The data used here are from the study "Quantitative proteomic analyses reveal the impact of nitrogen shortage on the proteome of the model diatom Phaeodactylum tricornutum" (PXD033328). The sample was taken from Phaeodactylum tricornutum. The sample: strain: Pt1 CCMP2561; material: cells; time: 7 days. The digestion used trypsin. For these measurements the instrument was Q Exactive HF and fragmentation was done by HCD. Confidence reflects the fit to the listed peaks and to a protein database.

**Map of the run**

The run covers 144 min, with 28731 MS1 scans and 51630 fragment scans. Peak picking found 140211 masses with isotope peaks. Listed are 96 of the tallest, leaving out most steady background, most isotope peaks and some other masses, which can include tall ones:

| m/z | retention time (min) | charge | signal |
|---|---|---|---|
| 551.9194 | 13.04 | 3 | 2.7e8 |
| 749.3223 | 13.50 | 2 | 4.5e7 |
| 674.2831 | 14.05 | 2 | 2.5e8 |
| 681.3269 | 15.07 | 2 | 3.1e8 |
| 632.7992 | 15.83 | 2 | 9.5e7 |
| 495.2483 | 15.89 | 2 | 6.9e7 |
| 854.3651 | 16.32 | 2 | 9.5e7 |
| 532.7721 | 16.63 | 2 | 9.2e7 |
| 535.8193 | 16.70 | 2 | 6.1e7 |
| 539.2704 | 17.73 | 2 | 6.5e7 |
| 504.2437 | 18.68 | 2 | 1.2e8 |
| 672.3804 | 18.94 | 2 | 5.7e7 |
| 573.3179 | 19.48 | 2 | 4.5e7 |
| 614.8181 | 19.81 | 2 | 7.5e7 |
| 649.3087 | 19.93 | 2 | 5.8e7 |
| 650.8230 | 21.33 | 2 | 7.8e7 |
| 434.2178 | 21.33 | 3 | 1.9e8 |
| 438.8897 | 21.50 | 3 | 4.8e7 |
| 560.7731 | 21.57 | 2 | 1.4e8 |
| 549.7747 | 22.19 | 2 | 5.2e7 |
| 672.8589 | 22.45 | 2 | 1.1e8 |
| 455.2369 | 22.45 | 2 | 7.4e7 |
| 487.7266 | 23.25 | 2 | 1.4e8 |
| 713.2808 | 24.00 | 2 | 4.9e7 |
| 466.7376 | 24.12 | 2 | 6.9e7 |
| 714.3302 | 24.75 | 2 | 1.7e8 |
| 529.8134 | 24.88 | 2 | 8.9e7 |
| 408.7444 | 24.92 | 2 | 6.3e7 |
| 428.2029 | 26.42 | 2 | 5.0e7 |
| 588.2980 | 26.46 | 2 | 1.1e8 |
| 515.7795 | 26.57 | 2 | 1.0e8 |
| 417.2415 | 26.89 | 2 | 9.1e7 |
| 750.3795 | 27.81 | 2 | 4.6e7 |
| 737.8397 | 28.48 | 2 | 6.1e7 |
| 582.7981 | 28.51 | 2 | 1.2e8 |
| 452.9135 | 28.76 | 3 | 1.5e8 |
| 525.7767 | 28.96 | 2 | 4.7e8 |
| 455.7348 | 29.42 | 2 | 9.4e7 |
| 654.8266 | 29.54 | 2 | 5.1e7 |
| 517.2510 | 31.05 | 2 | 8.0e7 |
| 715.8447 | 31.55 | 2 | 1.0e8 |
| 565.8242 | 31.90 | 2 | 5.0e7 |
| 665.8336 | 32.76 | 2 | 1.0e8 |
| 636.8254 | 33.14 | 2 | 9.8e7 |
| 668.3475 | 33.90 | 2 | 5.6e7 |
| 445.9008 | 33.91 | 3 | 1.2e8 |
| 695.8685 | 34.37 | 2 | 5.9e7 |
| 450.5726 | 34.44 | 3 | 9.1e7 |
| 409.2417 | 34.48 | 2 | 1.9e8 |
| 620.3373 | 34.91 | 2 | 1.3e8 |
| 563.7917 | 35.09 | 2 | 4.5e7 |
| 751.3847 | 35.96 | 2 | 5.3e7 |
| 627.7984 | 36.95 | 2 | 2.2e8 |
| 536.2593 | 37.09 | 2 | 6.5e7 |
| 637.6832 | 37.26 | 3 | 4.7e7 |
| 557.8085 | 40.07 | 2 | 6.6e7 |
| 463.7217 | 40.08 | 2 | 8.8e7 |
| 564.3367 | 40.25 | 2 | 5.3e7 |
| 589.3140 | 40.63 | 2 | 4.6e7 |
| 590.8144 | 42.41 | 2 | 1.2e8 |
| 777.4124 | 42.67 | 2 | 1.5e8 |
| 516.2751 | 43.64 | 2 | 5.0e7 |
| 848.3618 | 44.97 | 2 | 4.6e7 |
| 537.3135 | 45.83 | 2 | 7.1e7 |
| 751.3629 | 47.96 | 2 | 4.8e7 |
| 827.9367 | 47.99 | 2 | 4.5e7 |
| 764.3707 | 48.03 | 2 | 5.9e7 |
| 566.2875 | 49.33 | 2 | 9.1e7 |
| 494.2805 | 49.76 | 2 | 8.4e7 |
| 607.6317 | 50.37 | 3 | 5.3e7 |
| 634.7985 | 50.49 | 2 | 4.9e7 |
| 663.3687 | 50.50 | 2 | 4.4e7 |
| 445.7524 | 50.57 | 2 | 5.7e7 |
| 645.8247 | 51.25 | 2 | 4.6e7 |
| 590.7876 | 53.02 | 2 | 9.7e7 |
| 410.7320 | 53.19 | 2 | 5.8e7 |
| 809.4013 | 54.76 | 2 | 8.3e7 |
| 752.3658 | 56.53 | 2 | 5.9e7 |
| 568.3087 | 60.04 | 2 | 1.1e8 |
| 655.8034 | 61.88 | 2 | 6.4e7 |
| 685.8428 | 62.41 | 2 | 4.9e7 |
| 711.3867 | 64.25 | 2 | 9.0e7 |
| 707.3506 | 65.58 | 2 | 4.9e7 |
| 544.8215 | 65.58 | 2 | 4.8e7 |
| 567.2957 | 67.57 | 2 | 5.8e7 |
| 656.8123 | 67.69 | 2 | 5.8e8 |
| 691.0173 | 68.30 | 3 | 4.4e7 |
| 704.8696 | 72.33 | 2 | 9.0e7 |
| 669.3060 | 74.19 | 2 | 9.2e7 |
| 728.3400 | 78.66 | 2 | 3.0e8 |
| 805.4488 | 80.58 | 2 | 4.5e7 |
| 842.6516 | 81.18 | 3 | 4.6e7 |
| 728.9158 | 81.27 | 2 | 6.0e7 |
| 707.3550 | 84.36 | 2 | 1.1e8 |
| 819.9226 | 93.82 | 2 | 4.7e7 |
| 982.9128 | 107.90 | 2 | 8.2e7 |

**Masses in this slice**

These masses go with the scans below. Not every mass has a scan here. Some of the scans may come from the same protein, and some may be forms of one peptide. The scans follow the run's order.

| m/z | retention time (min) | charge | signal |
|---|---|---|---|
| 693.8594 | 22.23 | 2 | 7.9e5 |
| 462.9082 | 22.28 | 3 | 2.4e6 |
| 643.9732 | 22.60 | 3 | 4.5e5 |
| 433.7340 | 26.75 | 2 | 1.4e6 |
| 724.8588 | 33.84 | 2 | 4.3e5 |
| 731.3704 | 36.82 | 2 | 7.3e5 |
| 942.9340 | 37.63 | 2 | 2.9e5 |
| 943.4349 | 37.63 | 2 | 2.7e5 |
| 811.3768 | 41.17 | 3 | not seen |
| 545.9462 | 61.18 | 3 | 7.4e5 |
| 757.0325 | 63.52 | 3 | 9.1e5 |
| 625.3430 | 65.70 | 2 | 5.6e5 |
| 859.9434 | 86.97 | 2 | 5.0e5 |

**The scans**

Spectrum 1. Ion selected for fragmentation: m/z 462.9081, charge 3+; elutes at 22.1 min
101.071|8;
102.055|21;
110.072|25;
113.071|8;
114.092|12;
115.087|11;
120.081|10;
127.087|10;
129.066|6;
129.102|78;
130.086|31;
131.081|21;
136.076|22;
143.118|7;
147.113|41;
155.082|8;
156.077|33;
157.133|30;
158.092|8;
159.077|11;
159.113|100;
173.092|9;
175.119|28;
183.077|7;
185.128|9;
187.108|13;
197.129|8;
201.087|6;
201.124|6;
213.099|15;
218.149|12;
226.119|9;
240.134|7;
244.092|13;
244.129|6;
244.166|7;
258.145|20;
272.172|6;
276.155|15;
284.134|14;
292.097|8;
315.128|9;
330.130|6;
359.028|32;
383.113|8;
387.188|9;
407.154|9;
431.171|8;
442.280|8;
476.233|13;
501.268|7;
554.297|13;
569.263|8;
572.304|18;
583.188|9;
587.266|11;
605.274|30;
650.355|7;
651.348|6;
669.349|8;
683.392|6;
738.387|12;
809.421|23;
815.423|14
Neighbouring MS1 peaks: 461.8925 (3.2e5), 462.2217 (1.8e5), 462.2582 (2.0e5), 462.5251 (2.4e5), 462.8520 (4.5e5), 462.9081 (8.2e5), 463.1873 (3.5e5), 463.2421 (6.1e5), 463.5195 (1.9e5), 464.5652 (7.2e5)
Candidate: ASGLKDPIEAEEK - 0.99
Fragment annotation:
y1 +K	147.113
y2 +E	276.155
y4 +AE	476.233
y5 +E	605.274
y7 +PI	815.423
b2 +AS	159.077
b6	572.304
b7 +P	669.349
y1-H2O	129.102
y1-NH3	130.086
y2-H2O	258.145
y3-H2O	387.188
y5-H2O	587.266
b6-H2O	554.297
b7-H2O	651.348
a2	131.081
internal EAE	330.130
imm(E)	102.055

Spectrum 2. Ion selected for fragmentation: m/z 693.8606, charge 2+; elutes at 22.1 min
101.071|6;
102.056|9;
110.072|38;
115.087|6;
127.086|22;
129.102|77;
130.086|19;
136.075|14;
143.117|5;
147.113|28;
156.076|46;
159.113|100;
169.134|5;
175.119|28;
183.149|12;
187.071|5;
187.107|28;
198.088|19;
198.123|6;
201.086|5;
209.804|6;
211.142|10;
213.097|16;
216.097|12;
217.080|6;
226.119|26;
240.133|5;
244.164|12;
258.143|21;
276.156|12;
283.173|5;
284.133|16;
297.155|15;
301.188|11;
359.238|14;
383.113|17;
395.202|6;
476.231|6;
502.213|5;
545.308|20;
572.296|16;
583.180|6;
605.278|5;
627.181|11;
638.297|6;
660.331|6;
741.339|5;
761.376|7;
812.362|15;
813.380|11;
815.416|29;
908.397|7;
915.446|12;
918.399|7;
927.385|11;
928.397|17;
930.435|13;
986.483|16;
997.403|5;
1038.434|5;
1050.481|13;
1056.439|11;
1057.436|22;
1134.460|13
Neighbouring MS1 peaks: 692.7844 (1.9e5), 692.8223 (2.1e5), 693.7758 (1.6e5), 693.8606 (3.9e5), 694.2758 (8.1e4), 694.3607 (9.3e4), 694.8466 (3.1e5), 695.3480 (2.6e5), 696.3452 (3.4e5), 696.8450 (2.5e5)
The same neutral mass as scan 1, at another charge and at about the same time. Shared peaks include scan 1's b6, y1, y2, y4, y5 and y7.
Candidate: ASGLKDPIEAEEK - 0.99
Fragment annotation:
y1 +K	147.113
y2 +E	276.156
y4 +AE	476.231
y5 +E	605.278
y7 +PI	815.416
y8 +D	930.435
b3 +ASG	216.097
b6 +LKD	572.296
y1-H2O	129.102
y1-NH3	130.086
y2-H2O	258.143
b3-H2O	198.088
imm(E)	102.056

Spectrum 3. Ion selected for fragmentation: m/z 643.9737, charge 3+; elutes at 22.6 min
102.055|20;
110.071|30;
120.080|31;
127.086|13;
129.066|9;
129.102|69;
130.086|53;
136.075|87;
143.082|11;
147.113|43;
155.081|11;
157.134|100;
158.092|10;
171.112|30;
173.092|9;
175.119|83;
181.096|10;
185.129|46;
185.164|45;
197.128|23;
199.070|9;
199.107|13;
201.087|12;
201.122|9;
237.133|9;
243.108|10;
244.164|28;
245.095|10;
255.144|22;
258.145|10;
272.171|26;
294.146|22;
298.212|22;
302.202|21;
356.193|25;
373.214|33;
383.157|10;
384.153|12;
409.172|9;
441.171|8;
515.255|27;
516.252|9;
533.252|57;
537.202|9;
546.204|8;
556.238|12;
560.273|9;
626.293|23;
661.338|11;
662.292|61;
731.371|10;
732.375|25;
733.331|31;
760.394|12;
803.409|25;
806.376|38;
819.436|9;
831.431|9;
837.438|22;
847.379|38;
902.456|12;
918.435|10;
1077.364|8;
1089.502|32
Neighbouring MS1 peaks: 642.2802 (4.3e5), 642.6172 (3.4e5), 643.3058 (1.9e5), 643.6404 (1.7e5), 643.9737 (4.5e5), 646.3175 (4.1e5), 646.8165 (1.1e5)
Candidate: ALLVHSDTPM[Oxidation]NAEC[Carbamidomethyl]PTR picked at isotope +2 - 0.99
Fragment annotation:
y1 +R	175.119
y4 +C[Carbamidomethyl]PT	533.252
y5 +E	662.292
y6 +A	733.331
y7 +N	847.379
b2 +AL	185.129
b3 +L	298.212
b8	837.438
y1-NH3	158.092
y3-NH3	356.193
b8-H2O	819.436
a2	157.134
internal HSDT	441.171
imm(E)	102.055
imm(H)	110.071

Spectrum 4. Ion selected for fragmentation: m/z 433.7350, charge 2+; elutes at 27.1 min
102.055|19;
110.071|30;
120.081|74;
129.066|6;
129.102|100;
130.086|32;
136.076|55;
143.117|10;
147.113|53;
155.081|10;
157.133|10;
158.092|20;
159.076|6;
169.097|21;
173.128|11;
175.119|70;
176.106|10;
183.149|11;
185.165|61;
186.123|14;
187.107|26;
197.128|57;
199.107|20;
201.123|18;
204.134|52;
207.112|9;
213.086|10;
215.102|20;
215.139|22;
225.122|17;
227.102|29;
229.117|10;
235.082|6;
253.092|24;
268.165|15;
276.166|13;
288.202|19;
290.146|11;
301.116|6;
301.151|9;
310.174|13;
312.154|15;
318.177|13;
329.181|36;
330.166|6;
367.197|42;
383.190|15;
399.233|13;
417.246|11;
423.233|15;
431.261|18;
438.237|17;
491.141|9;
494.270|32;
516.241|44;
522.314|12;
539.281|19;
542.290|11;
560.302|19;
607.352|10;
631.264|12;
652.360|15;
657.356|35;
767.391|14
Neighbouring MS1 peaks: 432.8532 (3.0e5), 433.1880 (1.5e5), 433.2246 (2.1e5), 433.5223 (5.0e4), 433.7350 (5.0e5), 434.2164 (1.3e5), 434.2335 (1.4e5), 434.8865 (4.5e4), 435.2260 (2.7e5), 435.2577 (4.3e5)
Candidate: VDLTAYGK - 0.99
Fragment annotation:
y1 +K	147.113
y2 +G	204.134
y3 +Y	367.197
y4 +A	438.237
y5 +T	539.281
y6 +L	652.360
y7 +D	767.391
b2 +VD	215.102
y1-H2O	129.102
y1-NH3	130.086
y2-H2O	186.123
y6-NH3^2+	318.177
b3-H2O	310.174
a2	187.107
internal DLT-H2O	312.154
internal DLT	330.166
imm(Y)	136.076

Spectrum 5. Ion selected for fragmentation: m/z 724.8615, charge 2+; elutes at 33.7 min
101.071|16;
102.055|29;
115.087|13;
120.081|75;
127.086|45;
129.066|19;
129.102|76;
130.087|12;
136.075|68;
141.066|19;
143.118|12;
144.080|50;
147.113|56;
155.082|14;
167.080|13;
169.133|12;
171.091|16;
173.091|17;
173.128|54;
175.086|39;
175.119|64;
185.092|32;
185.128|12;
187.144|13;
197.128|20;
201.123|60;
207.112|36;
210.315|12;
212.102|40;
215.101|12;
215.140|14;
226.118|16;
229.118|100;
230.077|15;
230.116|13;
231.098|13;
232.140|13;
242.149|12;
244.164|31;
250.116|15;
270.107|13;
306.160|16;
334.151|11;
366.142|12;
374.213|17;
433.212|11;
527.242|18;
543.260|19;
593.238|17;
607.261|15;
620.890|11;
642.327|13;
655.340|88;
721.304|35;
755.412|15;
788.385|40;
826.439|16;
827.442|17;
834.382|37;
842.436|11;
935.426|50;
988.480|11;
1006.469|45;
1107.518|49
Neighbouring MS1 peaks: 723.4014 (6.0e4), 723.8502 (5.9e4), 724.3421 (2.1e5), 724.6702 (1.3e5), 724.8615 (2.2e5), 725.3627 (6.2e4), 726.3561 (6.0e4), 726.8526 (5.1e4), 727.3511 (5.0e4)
Candidate: VEITATLQC[Carbamidomethyl]SGNR - 0.99
Fragment annotation:
y1 +R	175.119
y4 +SGN	433.212
y5 +C[Carbamidomethyl]	593.238
y6 +Q	721.304
y7 +L	834.382
y8 +T	935.426
y9 +A	1006.469
y10 +T	1107.518
b2 +VE	229.118
a2	201.123
imm(Q)	101.071
imm(E)	102.055

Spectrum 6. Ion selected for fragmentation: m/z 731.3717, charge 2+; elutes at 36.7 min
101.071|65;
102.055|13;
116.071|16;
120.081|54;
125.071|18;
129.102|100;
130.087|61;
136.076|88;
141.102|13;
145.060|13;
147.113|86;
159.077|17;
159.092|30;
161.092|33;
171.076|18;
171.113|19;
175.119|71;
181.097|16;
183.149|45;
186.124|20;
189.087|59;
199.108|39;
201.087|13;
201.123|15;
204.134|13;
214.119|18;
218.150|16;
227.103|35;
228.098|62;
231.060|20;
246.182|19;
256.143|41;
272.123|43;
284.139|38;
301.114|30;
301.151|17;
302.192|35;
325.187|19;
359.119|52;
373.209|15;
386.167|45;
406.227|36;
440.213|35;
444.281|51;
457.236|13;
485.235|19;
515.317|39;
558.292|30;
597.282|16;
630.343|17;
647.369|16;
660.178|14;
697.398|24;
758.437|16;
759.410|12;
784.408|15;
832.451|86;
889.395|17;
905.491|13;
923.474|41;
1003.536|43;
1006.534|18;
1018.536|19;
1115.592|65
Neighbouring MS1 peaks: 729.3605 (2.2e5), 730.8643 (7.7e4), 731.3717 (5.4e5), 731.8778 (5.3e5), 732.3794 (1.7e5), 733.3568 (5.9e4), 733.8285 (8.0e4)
Candidate: TSGTPWGQGAISTAK - 0.99
Fragment annotation:
y1 +K	147.113
y2 +A	218.150
y4 +ST	406.227
y7 +GAI	647.369
y9 +GQ	832.451
y10 +W	1018.536
y11 +P	1115.592
y11^2+	558.292
b2 +TS	189.087
y1-H2O	129.102
y1-NH3	130.087
y2-NH3	201.123
y7-NH3	630.343
b2-H2O	171.076
b3-H2O	228.098
a2	161.092
internal AIST	373.209
imm(Q)	101.071
imm(W)	159.092

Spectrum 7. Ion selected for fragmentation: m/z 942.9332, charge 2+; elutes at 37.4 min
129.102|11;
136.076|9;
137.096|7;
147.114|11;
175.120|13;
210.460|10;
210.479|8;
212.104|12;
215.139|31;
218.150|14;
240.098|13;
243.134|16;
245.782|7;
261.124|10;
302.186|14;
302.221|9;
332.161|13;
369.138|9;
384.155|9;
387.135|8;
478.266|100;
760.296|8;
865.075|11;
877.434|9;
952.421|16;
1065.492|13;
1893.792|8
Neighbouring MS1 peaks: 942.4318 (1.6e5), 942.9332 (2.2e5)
Candidate: IEEQM[Oxidation]ATLEETDPYAK picked at isotope +1 - 0.90
Fragment annotation:
y1 +K	147.114
y2 +A	218.150
y4 +PY	478.266
y8	952.421
y9 +L	1065.492
b2 +IE	243.134
y1-H2O	129.102
a2	215.139
internal PY	261.124
internal PYA	332.161
imm(Y)	136.076

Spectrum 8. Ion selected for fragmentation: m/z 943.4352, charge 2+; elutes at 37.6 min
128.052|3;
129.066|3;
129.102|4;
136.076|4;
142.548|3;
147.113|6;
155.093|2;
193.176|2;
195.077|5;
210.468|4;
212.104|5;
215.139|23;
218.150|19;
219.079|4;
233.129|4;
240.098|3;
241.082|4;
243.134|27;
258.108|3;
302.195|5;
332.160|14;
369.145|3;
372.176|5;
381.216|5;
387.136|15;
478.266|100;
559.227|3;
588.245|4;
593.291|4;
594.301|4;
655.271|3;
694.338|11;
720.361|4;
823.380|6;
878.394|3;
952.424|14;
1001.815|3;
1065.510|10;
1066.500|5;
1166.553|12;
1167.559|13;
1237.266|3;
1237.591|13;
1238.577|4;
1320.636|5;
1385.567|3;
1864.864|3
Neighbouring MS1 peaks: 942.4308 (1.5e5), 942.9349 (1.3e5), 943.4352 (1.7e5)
Candidate: IEEQM[Oxidation]ATLEETDPYAK picked at isotope +2 - 0.99
Fragment annotation:
y1 +K	147.113
y2 +A	218.150
y3 +Y	381.216
y4 +P	478.266
y5 +D	593.291
y6 +T	694.338
y7 +E	823.380
y8 +E	952.424
y9 +L	1065.510
y10 +T	1166.553
y11 +A	1237.591
b2 +IE	243.134
b3 +E	372.176
y1-H2O	129.102
y12-CH4SO	1320.636
a2	215.139
internal M[Oxidation]A	219.079
internal EQ-H2O	240.098
internal EQ	258.108
internal PYA	332.160
imm(Y)	136.076
y10 M+1	1167.559

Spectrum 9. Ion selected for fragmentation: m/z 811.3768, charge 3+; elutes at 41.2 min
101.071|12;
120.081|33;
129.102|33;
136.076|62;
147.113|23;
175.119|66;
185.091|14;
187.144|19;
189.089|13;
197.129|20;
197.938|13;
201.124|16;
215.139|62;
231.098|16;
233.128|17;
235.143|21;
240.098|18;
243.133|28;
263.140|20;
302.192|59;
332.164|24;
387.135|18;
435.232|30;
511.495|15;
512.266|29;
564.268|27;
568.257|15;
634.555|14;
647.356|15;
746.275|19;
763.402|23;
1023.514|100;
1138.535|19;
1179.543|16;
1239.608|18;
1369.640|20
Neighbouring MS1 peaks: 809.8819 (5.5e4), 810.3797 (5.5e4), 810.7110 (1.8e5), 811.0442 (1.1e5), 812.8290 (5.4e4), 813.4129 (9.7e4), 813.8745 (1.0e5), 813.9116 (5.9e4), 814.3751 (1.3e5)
Candidate: IEEQM[Oxidation]ATLEETDPYAKEPYR picked at isotope +3 - 0.80; alternatively IEEQ[Deamidated]M[Oxidation]ATLEETDPYAKEPYR picked at isotope +2 - 0.10
The 1 Da shift has two readings: isotope or deamidation.
Fragment annotation (best match):
y1 +R	175.119
y3 +PY	435.232
y4 +E	564.268
y6 +AK	763.402
y8 +PY	1023.514
y8^2+	512.266
y9 +D	1138.535
y10 +T	1239.608
b2 +IE	243.133
a2	215.139
internal ET	231.098
imm(Q)	101.071
imm(Y)	136.076

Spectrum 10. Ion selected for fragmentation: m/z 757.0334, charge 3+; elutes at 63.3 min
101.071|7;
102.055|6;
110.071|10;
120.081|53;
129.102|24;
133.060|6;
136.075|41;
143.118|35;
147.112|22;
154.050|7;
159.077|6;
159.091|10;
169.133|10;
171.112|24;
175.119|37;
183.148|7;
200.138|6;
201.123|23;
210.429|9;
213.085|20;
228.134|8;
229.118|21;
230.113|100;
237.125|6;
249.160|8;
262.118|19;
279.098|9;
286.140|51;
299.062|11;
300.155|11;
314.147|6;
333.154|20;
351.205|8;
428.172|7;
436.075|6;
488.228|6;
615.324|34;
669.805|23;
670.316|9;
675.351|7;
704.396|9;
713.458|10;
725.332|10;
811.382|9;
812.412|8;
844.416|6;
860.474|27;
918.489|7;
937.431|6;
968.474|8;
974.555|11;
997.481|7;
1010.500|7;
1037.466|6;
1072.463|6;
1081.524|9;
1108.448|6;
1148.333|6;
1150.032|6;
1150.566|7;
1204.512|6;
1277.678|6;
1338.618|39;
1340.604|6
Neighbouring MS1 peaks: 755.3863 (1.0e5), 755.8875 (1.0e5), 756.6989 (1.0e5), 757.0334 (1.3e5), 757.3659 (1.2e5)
Candidate: AVDLAFNAQPEDANHTWNVR picked at isotope +1 - 0.85
Fragment annotation:
y1 +R	175.119
y5	675.351
y6 +H	812.412
y8 +AN	997.481
y11 +PED	1338.618
y11^2+	669.805
b2 +AV	171.112
b3 +D	286.140
y12-NH3^2+	725.332
b10-NH3	1010.500
a2	143.118
internal DLA	300.155
internal NAQ	314.147
internal AFN	333.154
imm(Q)	101.071
imm(E)	102.055
imm(H)	110.071
imm(F)	120.081
imm(W)	159.091

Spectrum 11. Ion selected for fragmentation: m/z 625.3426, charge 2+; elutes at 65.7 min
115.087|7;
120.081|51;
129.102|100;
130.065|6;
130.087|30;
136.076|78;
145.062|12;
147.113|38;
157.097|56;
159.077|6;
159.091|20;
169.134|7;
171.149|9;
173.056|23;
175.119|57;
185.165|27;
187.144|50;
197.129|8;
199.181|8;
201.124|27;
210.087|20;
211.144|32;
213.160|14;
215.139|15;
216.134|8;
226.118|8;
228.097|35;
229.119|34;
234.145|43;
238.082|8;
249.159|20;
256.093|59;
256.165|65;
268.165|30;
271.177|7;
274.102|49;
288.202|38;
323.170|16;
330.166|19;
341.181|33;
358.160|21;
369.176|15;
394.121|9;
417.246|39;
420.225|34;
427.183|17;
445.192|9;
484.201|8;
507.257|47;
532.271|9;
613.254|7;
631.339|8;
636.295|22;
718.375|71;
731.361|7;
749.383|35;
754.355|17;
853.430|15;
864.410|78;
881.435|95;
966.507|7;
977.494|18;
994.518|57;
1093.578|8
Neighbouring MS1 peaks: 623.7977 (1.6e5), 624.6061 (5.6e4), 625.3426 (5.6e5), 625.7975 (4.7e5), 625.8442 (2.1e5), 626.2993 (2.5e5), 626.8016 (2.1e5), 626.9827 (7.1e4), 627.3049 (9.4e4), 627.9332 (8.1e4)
Candidate: GVVLYSVDELR - 0.99
Fragment annotation:
y1 +R	175.119
y2 +L	288.202
y3 +E	417.246
y4 +D	532.271
y5 +V	631.339
y6 +S	718.375
y7 +Y	881.435
y8 +L	994.518
y9 +V	1093.578
b2 +GV	157.097
b3 +V	256.165
y2-NH3	271.177
y7-NH3	864.410
y8-NH3	977.494
a2	129.102
internal VL-CO	185.165
internal VL	213.160
internal DEL	358.160
imm(Y)	136.076

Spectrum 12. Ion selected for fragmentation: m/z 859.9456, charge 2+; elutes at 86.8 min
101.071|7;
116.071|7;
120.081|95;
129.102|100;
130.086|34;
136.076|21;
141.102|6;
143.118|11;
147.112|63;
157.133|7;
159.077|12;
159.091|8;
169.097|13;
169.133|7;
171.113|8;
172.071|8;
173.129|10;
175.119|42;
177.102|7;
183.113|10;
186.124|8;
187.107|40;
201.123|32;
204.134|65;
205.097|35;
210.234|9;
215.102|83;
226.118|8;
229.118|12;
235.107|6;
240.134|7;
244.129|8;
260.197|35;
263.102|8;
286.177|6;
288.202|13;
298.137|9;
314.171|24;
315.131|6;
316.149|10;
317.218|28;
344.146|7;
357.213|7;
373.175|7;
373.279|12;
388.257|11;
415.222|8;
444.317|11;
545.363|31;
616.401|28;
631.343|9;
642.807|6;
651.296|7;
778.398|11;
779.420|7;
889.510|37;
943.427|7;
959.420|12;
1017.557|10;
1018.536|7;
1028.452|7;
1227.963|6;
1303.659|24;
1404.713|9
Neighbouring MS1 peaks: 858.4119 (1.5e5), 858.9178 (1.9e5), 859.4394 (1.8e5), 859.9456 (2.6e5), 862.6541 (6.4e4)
Candidate: VDVTGDNGASWATAILK picked at isotope +1 - 0.99
Fragment annotation:
y1 +K	147.112
y2 +L	260.197
y3 +I	373.279
y4 +A	444.317
y5 +T	545.363
y6 +A	616.401
y8 +SW	889.510
y13	1303.659
y14 +T	1404.713
b2 +VD	215.102
b3 +V	314.171
b4 +T	415.222
y1-H2O	129.102
y1-NH3	130.086
a2	187.107
a3	286.177
internal ATA-H2O	226.118
internal ATA	244.129
internal DVT-H2O	298.137
internal DVT	316.149
internal ATAI	357.213
imm(W)	159.091

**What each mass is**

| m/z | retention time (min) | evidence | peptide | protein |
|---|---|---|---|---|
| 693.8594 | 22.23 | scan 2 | ASGLKDPIEAEEK | Cytochrome b5 heme-binding domain-containing protein (A0A8J9TLS5) |
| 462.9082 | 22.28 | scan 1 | ASGLKDPIEAEEK | Cytochrome b5 heme-binding domain-containing protein (A0A8J9TLS5) |
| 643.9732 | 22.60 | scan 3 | ALLVHSDTPM[Oxidation]NAEC[Carbamidomethyl]PTR picked at isotope +2 | Cytochrome b5 heme-binding domain-containing protein (A0A8J9TLS5) |
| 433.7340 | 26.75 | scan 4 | VDLTAYGK | Cytochrome b5 heme-binding domain-containing protein (A0A8J9TLS5) |
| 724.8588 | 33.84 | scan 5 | VEITATLQC[Carbamidomethyl]SGNR | Cytochrome b5 heme-binding domain-containing protein (A0A8J9TLS5) |
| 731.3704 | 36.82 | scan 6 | TSGTPWGQGAISTAK | Cytochrome b5 heme-binding domain-containing protein (A0A8J9TLS5) |
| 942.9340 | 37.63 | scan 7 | IEEQM[Oxidation]ATLEETDPYAK picked at isotope +1 | Cytochrome b5 heme-binding domain-containing protein (A0A8J9TLS5) |
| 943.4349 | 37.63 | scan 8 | IEEQM[Oxidation]ATLEETDPYAK picked at isotope +2 | Cytochrome b5 heme-binding domain-containing protein (A0A8J9TLS5) |
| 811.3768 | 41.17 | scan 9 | IEEQM[Oxidation]ATLEETDPYAKEPYR picked at isotope +3 (uncertain) | Cytochrome b5 heme-binding domain-containing protein (A0A8J9TLS5) |
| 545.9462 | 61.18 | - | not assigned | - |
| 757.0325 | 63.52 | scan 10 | AVDLAFNAQPEDANHTWNVR picked at isotope +1 | Cytochrome b5 heme-binding domain-containing protein (A0A8J9TLS5) |
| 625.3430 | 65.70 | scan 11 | GVVLYSVDELR | Cytochrome b5 heme-binding domain-containing protein (A0A8J9TLS5) |
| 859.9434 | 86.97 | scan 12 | VDVTGDNGASWATAILK picked at isotope +1 | Cytochrome b5 heme-binding domain-containing protein (A0A8J9TLS5) |

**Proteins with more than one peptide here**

- Scans 1, 2, 3, 4, 5, 6, 7, 8, 9, 10, 11 and 12: 10 peptides of Cytochrome b5 heme-binding domain-containing protein (PTTT1_LOCUS47413, A0A8J9TLS5). These scans cover residues 204-223, 226-242, 278-296, 301-313, 323-337, 349-361, 513-529 and 565-584 of its 600 residues.